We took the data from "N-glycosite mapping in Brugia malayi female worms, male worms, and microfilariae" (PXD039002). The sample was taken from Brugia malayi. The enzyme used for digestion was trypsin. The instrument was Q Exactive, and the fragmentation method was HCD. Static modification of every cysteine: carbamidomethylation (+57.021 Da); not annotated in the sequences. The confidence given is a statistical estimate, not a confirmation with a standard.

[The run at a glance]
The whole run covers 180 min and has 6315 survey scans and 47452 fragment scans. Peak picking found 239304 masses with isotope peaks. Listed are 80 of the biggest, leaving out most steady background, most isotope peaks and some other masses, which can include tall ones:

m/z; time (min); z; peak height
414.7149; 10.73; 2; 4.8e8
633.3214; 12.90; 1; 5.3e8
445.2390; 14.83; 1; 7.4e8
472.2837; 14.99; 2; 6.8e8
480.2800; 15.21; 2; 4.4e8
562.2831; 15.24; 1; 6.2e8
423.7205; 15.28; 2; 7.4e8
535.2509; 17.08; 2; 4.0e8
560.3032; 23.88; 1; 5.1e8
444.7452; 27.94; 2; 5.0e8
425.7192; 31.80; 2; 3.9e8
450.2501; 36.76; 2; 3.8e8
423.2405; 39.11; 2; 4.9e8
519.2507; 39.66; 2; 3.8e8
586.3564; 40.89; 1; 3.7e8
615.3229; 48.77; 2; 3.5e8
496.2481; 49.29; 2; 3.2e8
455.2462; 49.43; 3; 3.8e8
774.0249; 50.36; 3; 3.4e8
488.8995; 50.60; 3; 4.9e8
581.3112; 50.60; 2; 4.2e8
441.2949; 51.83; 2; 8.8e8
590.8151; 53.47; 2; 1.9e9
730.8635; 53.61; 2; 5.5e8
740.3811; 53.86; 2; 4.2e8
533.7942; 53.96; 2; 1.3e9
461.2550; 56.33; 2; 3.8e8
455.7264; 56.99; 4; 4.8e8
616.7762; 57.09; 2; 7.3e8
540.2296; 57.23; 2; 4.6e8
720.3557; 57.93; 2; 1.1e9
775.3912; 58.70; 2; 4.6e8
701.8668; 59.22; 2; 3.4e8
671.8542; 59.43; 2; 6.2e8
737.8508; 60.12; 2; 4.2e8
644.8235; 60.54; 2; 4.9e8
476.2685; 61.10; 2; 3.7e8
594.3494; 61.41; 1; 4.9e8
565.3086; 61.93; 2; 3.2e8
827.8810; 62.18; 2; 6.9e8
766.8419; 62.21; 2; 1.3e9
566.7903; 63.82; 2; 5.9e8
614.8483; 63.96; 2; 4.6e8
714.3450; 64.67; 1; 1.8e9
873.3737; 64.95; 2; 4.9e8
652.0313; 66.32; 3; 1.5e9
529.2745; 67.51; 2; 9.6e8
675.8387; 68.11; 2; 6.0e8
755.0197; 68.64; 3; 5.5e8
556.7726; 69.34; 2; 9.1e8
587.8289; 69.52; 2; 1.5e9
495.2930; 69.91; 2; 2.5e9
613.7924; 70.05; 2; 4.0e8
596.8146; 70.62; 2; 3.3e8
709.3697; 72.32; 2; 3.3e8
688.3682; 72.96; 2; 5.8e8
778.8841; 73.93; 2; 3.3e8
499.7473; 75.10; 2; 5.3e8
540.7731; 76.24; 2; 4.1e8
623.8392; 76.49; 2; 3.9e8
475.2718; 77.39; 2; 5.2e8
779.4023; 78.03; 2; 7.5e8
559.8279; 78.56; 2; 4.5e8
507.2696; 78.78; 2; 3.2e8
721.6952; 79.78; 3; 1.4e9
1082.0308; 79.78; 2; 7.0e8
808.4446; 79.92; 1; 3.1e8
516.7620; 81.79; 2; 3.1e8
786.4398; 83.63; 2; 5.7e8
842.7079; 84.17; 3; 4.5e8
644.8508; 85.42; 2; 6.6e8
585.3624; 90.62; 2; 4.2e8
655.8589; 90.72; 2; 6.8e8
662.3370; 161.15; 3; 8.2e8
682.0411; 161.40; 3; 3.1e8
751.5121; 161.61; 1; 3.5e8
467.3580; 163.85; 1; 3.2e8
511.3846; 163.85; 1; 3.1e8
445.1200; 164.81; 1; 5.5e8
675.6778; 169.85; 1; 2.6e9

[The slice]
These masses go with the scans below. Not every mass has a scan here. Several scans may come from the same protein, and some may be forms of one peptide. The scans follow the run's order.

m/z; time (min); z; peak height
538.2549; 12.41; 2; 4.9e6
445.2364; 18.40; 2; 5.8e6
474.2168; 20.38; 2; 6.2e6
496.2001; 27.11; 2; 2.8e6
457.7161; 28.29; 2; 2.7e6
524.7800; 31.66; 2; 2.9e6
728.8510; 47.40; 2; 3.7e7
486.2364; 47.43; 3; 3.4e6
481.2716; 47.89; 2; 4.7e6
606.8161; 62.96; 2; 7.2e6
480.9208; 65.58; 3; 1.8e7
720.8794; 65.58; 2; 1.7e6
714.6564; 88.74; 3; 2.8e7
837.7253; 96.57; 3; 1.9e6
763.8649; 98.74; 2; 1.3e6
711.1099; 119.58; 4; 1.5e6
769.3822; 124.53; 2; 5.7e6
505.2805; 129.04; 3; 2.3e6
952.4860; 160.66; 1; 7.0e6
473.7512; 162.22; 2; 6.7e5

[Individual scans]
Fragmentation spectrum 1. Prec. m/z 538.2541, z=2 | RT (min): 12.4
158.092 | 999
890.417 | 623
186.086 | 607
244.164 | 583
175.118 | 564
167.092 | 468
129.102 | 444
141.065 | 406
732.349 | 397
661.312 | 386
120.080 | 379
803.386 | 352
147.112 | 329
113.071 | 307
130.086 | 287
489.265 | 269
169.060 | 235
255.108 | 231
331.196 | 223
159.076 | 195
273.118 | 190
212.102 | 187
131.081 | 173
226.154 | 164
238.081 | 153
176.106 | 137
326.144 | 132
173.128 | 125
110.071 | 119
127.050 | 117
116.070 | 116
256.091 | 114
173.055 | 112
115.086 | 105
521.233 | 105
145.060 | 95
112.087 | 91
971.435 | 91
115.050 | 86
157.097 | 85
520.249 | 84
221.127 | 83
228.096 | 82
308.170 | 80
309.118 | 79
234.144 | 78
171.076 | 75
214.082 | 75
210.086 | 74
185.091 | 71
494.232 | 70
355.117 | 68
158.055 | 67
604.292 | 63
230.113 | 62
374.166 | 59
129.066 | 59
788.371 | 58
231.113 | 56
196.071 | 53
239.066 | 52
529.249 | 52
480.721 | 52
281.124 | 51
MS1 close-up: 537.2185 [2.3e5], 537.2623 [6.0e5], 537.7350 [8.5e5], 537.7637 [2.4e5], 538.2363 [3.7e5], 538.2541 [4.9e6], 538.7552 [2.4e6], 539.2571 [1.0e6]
Annotation:
mz,ion
147.112,y(1)
244.164,y(2)
331.196,y(3)
489.265,y(5)
604.292,y(6)
661.312,y(7)
732.349,y(8)
803.386,y(9)
890.417,y(10)
186.086,b(2)
273.118,b(3)
129.102,y(1)-18
130.086,y(1)-17
226.154,y(2)-18
169.060,b(2)-17
255.108,b(3)-18
256.091,b(3)-17
326.144,b(4)-18
158.092,a(2)
529.249,prec-18^2
129.066,int(AG)
131.081,int(AS-28)
141.065,int(AS-18)
145.060,int(GD-28)
157.097,int(SP-28)
159.076,int(AS)
173.055,int(GD)
185.091,int(SP)
212.102,int(ASA-18)
230.113,int(ASA)
Candidates, best first:
- NASAAGDGTSPK (prob. 0.99)

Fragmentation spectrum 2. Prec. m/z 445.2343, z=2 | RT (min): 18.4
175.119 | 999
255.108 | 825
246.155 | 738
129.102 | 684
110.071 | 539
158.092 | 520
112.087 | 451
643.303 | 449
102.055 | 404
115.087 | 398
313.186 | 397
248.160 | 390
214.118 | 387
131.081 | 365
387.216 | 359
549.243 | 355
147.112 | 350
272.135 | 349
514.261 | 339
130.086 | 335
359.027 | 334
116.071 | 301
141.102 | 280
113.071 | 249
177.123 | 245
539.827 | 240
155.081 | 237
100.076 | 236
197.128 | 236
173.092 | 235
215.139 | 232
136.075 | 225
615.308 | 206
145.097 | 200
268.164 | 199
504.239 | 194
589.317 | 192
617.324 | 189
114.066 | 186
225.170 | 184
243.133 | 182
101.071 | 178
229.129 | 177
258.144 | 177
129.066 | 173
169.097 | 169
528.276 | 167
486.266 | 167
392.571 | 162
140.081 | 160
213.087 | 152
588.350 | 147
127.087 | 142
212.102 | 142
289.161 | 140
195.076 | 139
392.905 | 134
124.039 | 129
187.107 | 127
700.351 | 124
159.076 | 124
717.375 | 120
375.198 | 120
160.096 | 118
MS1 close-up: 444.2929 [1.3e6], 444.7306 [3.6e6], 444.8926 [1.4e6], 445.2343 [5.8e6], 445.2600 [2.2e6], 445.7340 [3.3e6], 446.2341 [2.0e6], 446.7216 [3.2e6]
Annotation:
mz,ion
175.119,y(1)
246.155,y(2)
375.198,y(3)
504.239,y(4)
617.324,y(5)
387.216,y(6)^2
272.135,b(2)
514.261,b(4)
643.303,b(5)
158.092,y(1)-17
229.129,y(2)-17
255.108,b(2)-17
486.266,a(4)
615.308,a(5)
528.276,int(RLEE)
102.055,Imm-E
112.087,Imm-R-17
Candidates, best first:
- DRLEEAR as its M+1 isotope (prob. 0.90)

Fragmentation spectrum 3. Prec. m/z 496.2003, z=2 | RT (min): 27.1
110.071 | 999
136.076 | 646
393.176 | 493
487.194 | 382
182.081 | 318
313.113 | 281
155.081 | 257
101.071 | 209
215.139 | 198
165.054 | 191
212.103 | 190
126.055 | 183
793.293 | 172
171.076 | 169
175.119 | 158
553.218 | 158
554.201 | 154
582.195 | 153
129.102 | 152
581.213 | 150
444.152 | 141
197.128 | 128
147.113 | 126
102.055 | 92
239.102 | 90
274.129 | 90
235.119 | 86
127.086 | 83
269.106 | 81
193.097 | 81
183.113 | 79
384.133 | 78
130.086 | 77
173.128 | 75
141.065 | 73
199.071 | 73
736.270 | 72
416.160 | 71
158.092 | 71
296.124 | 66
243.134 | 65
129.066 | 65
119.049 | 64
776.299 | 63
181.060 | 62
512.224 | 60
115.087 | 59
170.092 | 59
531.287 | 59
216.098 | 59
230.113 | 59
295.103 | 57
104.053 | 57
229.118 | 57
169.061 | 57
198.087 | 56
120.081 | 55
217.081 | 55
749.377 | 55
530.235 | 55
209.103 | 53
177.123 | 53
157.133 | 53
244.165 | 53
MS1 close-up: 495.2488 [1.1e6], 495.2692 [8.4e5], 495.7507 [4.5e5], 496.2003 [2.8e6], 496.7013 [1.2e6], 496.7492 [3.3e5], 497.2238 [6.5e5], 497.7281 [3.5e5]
Annotation:
mz,ion
182.081,y(1)
239.102,y(2)
296.124,y(3)
393.176,y(4)
530.235,y(5)
776.299,y(7)
216.098,b(2)
198.087,b(2)-18
199.071,b(2)-17
313.113,b(3)-18
444.152,b(4)-18
581.213,b(5)-18
582.195,b(5)-17
736.270,b(7)-17
793.293,b(8)-17
101.071,a(1)
487.194,prec-18^2
127.086,int(PG-28)
155.081,int(PG)
212.103,int(PGG)
235.119,int(HP)
269.106,int(MH)
384.133,int(DMH)
104.053,Imm-M
110.071,Imm-H
136.076,Imm-Y
Candidates, best first:
- QSDMHPGGY (prob. 0.99)

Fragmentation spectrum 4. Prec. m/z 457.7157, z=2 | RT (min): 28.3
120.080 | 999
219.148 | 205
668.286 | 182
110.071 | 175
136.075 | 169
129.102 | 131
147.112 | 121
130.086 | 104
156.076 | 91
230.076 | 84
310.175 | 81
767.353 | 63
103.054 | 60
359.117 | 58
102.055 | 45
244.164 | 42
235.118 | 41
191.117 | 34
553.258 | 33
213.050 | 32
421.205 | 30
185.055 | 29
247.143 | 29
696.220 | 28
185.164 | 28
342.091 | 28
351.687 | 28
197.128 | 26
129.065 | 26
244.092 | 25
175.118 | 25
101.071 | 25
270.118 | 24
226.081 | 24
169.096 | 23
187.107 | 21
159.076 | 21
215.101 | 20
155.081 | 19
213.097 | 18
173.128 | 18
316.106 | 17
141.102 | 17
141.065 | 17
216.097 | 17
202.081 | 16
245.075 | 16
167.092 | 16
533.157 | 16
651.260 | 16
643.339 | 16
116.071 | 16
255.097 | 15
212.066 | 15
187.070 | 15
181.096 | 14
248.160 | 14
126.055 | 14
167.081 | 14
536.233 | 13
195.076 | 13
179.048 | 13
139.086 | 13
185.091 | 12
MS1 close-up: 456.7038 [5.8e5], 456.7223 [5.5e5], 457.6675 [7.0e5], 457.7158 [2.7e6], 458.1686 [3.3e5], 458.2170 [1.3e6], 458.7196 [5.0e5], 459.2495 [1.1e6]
Annotation:
mz,ion
147.112,y(1)
310.175,y(2)
553.258,y(4)
668.286,y(5)
767.353,y(6)
247.143,b(2)
129.102,y(1)-18
130.086,y(1)-17
421.205,y(3)-18
536.233,y(4)-17
651.260,y(5)-17
219.148,a(2)
187.107,int(VD-28)
202.081,int(DN-28)
215.101,int(VD)
216.097,int(NE-28)
226.081,int(NE-18)
230.076,int(DN)
244.092,int(NE)
359.117,int(DNE)
102.055,Imm-E
120.080,Imm-F
136.075,Imm-Y
Candidates, best first:
- FVDNEYK (prob. 0.98)

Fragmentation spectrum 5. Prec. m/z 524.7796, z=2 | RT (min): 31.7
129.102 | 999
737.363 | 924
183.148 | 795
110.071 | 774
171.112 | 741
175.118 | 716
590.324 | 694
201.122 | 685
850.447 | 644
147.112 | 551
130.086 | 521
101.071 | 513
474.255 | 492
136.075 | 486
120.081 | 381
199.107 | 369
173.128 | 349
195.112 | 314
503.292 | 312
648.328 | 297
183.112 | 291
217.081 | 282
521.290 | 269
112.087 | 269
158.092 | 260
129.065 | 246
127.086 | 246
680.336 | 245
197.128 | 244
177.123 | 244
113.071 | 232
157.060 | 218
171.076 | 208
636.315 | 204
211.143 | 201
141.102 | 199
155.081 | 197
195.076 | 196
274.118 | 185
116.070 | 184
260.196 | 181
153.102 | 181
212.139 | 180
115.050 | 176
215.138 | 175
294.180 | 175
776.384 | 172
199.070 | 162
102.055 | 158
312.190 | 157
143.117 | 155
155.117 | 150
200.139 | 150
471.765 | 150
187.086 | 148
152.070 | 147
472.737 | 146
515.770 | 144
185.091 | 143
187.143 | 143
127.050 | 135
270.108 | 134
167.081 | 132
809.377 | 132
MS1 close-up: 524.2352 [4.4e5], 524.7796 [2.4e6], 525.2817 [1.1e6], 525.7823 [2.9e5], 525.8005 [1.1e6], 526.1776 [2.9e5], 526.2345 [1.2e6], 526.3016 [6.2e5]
Annotation:
mz,ion
147.112,y(1)
260.196,y(2)
521.290,y(5)
636.315,y(6)
737.363,y(7)
850.447,y(8)
474.255,y(9)^2
199.107,b(2)
312.190,b(3)
129.102,y(1)-18
130.086,y(1)-17
294.180,b(3)-18
171.112,a(2)
515.770,prec-18^2
Candidates, best first:
- TPITDSSSIK (prob. 0.99)

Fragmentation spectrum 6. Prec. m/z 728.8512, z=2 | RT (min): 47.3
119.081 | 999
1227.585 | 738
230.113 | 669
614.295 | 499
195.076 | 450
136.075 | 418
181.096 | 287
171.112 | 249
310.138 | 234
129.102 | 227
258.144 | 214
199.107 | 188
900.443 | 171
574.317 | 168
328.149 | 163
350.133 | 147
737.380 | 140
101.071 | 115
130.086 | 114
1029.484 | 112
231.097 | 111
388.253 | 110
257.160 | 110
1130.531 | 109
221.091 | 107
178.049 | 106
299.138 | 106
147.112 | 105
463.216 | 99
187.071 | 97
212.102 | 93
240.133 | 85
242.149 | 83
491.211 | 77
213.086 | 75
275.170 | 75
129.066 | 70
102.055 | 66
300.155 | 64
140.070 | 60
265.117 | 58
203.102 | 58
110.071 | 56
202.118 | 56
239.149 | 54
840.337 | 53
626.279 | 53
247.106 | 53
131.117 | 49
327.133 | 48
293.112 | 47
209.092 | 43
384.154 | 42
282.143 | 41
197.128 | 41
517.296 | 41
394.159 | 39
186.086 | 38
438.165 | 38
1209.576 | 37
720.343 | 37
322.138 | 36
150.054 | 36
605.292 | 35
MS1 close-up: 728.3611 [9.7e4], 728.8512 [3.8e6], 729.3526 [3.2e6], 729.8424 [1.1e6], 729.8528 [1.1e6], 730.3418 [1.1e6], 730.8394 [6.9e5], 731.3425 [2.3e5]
Annotation:
mz,ion
147.112,y(1)
275.170,y(2)
388.253,y(3)
517.296,y(4)
574.317,y(5)
737.380,y(6)
900.443,y(7)
1029.484,y(8)
1130.531,y(9)
1227.585,y(10)
614.295,y(10)^2
230.113,b(2)
129.102,y(1)-18
130.086,y(1)-17
257.160,y(2)-18
258.144,y(2)-17
1209.576,y(10)-18
605.292,y(10)-18^2
212.102,b(2)-18
213.086,b(2)-17
310.138,b(3)-17
202.118,a(2)
171.112,int(PT-28)
181.096,int(PT-18)
187.071,int(GE)
199.107,int(PT)
203.102,int(TE-28)
221.091,int(YG)
231.097,int(TE)
242.149,int(LQ)
265.117,int(EY-28)
282.143,int(GEL-18)
293.112,int(EY)
299.138,int(YY-28)
300.155,int(GEL)
327.133,int(YY)
328.149,int(PTE)
350.133,int(YGE)
384.154,int(YYG)
394.159,int(TEY)
463.216,int(YGEL)
491.211,int(PTEY)
101.071,Imm-Q
102.055,Imm-E
136.075,Imm-Y
Candidates, best first:
- TQPTEYYGELQK (prob. 0.99)

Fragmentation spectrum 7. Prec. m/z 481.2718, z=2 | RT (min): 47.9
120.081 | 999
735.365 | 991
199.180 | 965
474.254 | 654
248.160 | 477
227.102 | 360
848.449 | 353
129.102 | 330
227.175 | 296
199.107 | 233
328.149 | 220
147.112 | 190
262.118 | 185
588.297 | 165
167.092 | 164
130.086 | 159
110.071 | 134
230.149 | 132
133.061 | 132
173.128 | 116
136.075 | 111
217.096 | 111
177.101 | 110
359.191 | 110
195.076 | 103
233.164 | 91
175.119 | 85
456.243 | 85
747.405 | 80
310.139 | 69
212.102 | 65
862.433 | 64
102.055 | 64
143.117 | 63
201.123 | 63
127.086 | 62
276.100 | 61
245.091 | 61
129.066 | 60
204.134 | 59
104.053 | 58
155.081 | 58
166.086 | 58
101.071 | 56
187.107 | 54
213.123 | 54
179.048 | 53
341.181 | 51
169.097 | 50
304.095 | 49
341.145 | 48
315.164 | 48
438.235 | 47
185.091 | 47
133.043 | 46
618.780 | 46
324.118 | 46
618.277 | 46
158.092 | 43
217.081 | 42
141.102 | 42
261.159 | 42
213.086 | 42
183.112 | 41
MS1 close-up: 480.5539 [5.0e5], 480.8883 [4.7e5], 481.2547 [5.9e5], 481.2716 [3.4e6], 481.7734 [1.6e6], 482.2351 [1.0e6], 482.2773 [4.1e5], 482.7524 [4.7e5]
Annotation:
mz,ion
147.112,y(1)
248.160,y(2)
474.254,y(4)
588.297,y(5)
735.365,y(6)
848.449,y(7)
227.175,b(2)
129.102,y(1)-18
130.086,y(1)-17
230.149,y(2)-18
359.191,y(3)-18
456.243,y(4)-18
199.180,a(2)
199.107,int(PE-28)
212.102,int(NP)
227.102,int(PE)
233.164,int(LF-28)
261.159,int(LF)
262.118,int(FN)
310.139,int(PET-18)
328.149,int(PET)
341.145,int(NPE)
102.055,Imm-E
120.081,Imm-F
Candidates, best first:
- ILFNPETK (prob. 0.99)

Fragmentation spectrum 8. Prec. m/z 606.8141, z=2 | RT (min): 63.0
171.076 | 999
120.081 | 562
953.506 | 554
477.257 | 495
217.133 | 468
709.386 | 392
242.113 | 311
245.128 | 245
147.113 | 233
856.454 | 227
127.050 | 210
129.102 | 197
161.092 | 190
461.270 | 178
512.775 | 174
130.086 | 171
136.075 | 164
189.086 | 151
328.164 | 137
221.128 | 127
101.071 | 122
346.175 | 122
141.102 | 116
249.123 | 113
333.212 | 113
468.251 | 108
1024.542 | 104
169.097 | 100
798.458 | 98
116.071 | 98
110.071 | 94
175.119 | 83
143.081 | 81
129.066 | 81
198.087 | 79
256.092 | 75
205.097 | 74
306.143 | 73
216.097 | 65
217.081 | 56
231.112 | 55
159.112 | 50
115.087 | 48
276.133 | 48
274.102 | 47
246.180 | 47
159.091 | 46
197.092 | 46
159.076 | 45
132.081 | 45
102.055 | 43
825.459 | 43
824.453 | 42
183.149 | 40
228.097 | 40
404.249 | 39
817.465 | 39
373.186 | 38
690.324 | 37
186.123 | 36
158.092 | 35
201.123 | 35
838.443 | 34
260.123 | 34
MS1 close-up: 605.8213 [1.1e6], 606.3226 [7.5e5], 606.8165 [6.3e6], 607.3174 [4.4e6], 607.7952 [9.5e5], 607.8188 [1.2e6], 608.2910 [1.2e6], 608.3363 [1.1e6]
Annotation:
mz,ion
147.113,y(1)
246.180,y(2)
333.212,y(3)
404.249,y(4)
461.270,y(5)
709.386,y(7)
856.454,y(8)
953.506,y(9)
477.257,y(9)^2
1024.542,y(10)
512.775,y(10)^2
189.086,b(2)
260.123,b(3)
129.102,y(1)-18
130.086,y(1)-17
838.443,y(8)-18
468.251,y(9)-18^2
171.076,b(2)-18
242.113,b(3)-18
161.092,a(2)
101.071,int(GA-28)
129.066,int(GA)
141.102,int(AP-28)
159.076,int(SA)
169.097,int(AP)
198.087,int(GAS-18)
205.097,int(FG)
216.097,int(GAS)
217.133,int(PF-28)
221.128,int(FT-28)
231.112,int(FT-18)
245.128,int(PF)
249.123,int(FT)
276.133,int(FGA)
306.143,int(TFG)
328.164,int(PFT-18)
346.175,int(PFT)
120.081,Imm-F
Candidates, best first:
- TSAPFTFGASVK (prob. 0.99)

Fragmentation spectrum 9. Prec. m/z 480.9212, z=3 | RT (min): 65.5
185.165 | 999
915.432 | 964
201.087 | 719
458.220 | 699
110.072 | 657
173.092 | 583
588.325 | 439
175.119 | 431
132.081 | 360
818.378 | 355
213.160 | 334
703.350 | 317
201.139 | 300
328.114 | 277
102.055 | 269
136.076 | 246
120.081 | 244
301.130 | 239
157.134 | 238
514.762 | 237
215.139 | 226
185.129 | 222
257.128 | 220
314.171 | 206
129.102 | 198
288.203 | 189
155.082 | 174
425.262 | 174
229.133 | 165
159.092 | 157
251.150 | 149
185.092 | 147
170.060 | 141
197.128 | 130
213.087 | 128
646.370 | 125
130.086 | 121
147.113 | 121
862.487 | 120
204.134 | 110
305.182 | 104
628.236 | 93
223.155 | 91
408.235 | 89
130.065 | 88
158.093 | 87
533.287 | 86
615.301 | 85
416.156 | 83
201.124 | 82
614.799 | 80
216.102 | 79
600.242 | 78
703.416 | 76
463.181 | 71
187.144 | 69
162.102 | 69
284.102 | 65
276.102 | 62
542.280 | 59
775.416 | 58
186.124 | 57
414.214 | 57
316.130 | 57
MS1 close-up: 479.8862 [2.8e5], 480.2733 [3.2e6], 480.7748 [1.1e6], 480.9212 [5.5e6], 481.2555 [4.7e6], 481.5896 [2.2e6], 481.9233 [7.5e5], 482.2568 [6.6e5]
Annotation:
mz,ion
175.119,y(1)
288.203,y(2)
425.262,y(3)
588.325,y(4)
703.350,y(5)
818.378,y(6)
915.432,y(7)
458.220,y(7)^2
514.762,y(8)^2
614.799,y(10)^2
213.160,b(2)
158.093,y(1)-17
408.235,y(3)-17
185.165,a(2)
157.134,int(LA-28)
173.092,int(AE-28)
185.092,int(PD-28)
185.129,int(LA)
201.087,int(AE)
213.087,int(PD)
223.155,int(HL-28)
251.150,int(HL)
301.130,int(YH)
314.171,int(LAE)
328.114,int(PDD)
414.214,int(YHL)
416.156,int(DYH)
628.236,int(PDDYH)
102.055,Imm-E
110.072,Imm-H
136.076,Imm-Y
615.301,y(10)^2 isotope
Candidates, best first:
- VLAELPDDYHLR (prob. 0.99)

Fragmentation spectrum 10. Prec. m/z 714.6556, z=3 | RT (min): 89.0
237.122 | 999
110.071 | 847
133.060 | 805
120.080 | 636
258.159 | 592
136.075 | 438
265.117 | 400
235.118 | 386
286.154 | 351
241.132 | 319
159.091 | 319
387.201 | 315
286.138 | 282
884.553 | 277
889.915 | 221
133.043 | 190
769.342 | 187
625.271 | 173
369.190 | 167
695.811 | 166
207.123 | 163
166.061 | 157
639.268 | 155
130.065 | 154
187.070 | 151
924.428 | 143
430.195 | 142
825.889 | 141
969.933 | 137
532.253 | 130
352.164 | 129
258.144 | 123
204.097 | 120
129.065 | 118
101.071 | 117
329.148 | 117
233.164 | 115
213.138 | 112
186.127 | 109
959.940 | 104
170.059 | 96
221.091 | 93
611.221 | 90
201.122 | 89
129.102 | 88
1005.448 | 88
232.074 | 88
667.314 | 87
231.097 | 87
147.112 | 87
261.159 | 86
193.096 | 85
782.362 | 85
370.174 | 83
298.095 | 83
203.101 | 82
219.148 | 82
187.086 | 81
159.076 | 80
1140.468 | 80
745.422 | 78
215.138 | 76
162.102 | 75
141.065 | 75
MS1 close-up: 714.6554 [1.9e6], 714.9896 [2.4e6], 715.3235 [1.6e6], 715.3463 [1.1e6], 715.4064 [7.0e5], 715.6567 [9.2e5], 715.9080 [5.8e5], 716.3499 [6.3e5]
Annotation: nothing assigned
Candidates, best first: unidentified

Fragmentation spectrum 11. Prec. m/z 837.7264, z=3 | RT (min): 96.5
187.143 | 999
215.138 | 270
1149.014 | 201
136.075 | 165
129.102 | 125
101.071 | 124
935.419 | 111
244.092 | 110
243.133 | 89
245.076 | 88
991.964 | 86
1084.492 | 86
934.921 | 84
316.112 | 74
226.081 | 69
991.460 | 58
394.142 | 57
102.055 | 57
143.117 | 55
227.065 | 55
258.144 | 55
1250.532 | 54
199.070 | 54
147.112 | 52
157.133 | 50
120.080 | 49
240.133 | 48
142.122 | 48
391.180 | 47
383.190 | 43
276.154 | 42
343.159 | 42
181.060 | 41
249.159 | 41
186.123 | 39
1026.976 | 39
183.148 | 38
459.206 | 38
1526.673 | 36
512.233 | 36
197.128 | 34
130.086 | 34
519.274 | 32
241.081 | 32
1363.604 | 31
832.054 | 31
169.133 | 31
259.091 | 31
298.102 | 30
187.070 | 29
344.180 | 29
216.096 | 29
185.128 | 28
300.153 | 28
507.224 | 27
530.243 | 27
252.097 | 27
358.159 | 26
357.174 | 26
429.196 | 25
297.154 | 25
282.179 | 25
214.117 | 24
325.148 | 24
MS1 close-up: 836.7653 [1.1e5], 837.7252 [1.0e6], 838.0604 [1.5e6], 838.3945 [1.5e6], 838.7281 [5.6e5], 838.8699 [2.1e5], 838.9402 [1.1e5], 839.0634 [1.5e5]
Annotation:
mz,ion
147.112,y(1)
276.154,y(2)
391.180,y(3)
519.274,y(4)
1250.532,y(10)
1363.604,y(11)
1526.673,y(12)
934.921,y(15)^2
991.460,y(16)^2
1026.976,y(17)^2
1084.492,y(18)^2
1149.014,y(19)^2
215.138,b(2)
344.180,b(3)
459.206,b(4)
530.243,b(5)
129.102,y(1)-18
130.086,y(1)-17
258.144,y(2)-18
197.128,b(2)-18
512.233,b(5)-18
187.143,a(2)
832.054,prec-17^3
157.133,int(AI-28)
185.128,int(AI)
186.123,int(NV-28)
187.070,int(DA)
214.117,int(NV)
216.096,int(TN)
226.081,int(EN-18)
227.065,int(ED-18)
241.081,int(EE-18)
243.133,int(LE)
244.092,int(EN)
245.076,int(ED)
259.091,int(EE)
298.102,int(EDA-18)
300.153,int(DAI)
316.112,int(EDA)
325.148,int(ENV-18)
343.159,int(ENV)
357.174,int(IEN)
358.159,int(LED)
429.196,int(LEDA)
102.055,Imm-E
136.075,Imm-Y
935.419,y(15)^2 isotope
991.964,y(16)^2 isotope
Candidates, best first:
- TLEDAIENVYIEETNEEKDEK (prob. 0.99)

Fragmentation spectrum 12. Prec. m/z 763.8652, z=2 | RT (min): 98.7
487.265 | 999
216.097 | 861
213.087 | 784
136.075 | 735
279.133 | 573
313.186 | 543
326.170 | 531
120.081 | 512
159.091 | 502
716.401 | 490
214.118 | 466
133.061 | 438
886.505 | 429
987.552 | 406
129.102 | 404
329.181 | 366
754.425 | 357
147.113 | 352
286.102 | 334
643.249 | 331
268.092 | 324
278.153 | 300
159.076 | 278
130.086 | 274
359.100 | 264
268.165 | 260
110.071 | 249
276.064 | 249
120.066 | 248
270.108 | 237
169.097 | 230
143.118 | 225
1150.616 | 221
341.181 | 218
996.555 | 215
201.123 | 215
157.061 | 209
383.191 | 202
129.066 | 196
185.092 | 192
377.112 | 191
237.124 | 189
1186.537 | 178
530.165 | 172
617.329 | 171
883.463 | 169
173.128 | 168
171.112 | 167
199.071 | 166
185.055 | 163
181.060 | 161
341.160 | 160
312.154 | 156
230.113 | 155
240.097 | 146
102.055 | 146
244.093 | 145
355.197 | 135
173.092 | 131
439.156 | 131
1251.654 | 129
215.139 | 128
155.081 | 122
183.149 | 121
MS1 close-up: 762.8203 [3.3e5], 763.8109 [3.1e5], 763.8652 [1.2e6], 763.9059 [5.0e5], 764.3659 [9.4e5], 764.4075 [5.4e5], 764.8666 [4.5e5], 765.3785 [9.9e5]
Annotation:
mz,ion
147.113,y(1)
278.153,y(2)
716.401,y(6)
886.505,y(8)
987.552,y(9)
1150.616,y(10)
1251.654,y(11)
276.064,b(2)
377.112,b(3)
129.102,y(1)-18
130.086,y(1)-17
617.329,y(11)-18^2
359.100,b(3)-18
268.165,int(GLP)
326.170,int(LPD)
383.191,int(GLPD)
136.075,Imm-Y
Candidates, best first:
- DCTYTGLPDLLMK (prob. 0.99)

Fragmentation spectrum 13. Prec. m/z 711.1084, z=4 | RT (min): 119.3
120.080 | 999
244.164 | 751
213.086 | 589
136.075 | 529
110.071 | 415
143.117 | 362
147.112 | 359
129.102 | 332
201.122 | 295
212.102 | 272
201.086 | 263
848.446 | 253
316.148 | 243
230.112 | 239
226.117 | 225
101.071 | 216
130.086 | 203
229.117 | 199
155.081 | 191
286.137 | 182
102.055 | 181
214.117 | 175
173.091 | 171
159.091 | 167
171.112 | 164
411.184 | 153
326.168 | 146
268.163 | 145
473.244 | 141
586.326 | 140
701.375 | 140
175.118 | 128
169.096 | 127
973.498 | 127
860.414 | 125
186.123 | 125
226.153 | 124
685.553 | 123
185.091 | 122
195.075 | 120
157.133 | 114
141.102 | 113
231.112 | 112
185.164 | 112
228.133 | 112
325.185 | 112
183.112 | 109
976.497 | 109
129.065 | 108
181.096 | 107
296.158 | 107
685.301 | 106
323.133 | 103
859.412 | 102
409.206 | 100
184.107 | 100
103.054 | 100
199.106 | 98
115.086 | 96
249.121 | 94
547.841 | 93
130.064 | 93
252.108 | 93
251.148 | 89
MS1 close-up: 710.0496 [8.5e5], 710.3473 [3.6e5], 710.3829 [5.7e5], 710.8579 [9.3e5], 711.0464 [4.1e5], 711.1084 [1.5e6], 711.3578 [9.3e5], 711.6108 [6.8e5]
Annotation:
mz,ion
147.112,y(1)
244.164,y(2)
701.375,y(6)
848.446,y(7)
976.497,y(8)
201.086,b(2)
129.102,y(1)-18
130.086,y(1)-17
226.153,y(2)-18
296.158,b(3)-18
411.184,b(4)-18
102.055,a(1)
173.091,a(2)
326.168,int(PDI)
101.071,Imm-Q
110.071,Imm-H
120.080,Imm-F
Candidates, best first:
- EAIDAPTLHNQFTPDITQFEQTVPK as its M+1 isotope (prob. 0.90)

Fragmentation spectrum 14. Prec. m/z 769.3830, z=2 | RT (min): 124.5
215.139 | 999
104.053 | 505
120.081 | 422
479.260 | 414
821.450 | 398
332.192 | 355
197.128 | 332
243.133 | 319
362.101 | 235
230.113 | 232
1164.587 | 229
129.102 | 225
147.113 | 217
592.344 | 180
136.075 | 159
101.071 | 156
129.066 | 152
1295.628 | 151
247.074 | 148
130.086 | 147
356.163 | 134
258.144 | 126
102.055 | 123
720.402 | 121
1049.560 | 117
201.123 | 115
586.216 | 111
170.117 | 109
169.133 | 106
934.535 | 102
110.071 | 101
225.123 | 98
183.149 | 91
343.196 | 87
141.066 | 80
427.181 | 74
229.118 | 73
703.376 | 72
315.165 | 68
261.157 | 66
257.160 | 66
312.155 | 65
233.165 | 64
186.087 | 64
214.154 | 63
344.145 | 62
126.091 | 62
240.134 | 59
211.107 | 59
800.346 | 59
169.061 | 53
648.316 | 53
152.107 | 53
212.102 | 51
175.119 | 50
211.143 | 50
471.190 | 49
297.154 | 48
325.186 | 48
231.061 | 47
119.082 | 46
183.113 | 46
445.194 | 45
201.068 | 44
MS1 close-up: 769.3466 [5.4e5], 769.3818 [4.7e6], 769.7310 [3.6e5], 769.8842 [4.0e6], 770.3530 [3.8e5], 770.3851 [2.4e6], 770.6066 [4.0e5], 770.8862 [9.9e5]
Annotation:
mz,ion
147.113,y(1)
332.192,y(3)
479.260,y(4)
592.344,y(5)
720.402,y(6)
821.450,y(7)
934.535,y(8)
1049.560,y(9)
1164.587,y(10)
1295.628,y(11)
648.316,y(11)^2
243.133,b(2)
129.102,y(1)-18
130.086,y(1)-17
257.160,y(2)-18
258.144,y(2)-17
315.165,y(3)-17
703.376,y(6)-17
225.123,b(2)-18
356.163,b(3)-18
471.190,b(4)-18
586.216,b(5)-18
800.346,b(7)-18
102.055,a(1)
215.139,a(2)
186.087,int(GQ)
201.123,int(DL-28)
212.102,int(TQ-18)
229.118,int(DL)
230.113,int(TQ)
231.061,int(DD)
233.165,int(IF-28)
247.074,int(MD)
261.157,int(IF)
325.186,int(LTQ-18)
343.196,int(LTQ)
344.145,int(DDL)
362.101,int(MDD)
445.194,int(DDLT)
101.071,Imm-Q
104.053,Imm-M
120.081,Imm-F
Candidates, best first:
- ELMDDLTQIFGQK (prob. 0.99)

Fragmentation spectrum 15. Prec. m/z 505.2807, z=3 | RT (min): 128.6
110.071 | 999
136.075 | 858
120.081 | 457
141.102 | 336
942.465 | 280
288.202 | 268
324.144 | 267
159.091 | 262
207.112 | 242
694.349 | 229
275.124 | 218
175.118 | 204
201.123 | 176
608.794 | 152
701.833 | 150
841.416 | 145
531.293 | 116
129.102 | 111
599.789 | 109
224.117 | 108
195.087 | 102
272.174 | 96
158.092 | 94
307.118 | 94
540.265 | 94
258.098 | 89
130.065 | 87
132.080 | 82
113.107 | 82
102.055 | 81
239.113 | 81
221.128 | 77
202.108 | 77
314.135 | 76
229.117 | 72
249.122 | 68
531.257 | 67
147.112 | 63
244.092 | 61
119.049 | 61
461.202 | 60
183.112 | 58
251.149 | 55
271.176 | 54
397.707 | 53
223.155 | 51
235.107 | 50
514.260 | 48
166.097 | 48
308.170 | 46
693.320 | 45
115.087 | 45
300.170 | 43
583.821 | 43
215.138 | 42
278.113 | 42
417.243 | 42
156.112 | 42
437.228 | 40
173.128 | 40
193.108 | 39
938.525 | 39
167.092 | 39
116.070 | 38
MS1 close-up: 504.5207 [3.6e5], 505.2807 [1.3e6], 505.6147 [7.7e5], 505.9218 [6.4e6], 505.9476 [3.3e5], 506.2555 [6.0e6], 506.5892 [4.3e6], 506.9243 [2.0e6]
Annotation:
mz,ion
147.112,y(1)
938.525,y(8)
583.821,y(10)^2
235.107,b(2)
129.102,y(1)-18
207.112,a(2)
308.170,int(GIH)
102.055,Imm-E
110.071,Imm-H
136.075,Imm-Y
Candidates, best first:
- AYLDLEEGIHLLK (prob. 0.90)

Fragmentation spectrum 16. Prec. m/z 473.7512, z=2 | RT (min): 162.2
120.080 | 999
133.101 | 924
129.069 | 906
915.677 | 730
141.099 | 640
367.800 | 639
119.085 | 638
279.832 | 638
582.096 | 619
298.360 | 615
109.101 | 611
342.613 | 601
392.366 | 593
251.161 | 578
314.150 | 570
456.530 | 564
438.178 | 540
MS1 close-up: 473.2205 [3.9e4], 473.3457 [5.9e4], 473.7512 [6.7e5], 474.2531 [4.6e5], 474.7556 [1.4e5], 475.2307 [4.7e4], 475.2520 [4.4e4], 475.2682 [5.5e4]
Annotation: nothing assigned
Candidates, best first: no confident match

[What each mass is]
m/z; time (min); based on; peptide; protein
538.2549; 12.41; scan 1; NASAAGDGTSPK; Bma-npp-9
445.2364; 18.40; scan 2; DRLEEAR as its M+1 isotope; -
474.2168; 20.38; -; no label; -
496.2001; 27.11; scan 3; QSDMHPGGY; Gamma-glutamyl transpeptidase (O97392)
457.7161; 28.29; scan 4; FVDNEYK; Bma-npp-9
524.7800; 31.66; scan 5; TPITDSSSIK; Bma-npp-9
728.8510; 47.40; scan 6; TQPTEYYGELQK; Gamma-glutamyl transpeptidase (O97392)
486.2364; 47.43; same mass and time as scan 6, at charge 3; TQPTEYYGELQK; Gamma-glutamyl transpeptidase (O97392)
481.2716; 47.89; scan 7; ILFNPETK; Bma-npp-9
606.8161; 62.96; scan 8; TSAPFTFGASVK; Bma-npp-9
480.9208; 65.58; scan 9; VLAELPDDYHLR; Bm6811 (A0A0J9Y0U2)
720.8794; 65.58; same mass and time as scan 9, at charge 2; VLAELPDDYHLR; Bm6811 (A0A0J9Y0U2)
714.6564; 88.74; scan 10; no label; -
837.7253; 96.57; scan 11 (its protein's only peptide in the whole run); TLEDAIENVYIEETNEEKDEK; Bma-tag-65 (rests on one peptide)
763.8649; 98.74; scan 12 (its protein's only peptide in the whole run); DCTYTGLPDLLMK; bma-ykt-6 (rests on one peptide)
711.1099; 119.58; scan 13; EAIDAPTLHNQFTPDITQFEQTVPK as its M+1 isotope; Gamma-glutamyl transpeptidase (O97392)
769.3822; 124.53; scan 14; ELMDDLTQIFGQK; Gamma-glutamyl transpeptidase (O97392)
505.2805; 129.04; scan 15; AYLDLEEGIHLLK; Bma-npp-9
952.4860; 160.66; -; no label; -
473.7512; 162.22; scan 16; no label; -

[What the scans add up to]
- Scans 1, 4, 5, 7, 8 and 15: 6 peptides of BMA-NPP-9, isoform f (Bma-npp-9, A0A1I9G0Y7). These scans cover residues 324-335, 458-464, 932-939, 957-966, 1025-1036 and 1194-1206 of its 1212 residues.
- Scans 3, 6, 13 and 14: 4 peptides of Gamma-glutamyl transpeptidase (O97392). These scans cover residues 379-390, 514-551 and 582-590 of its 590 residues.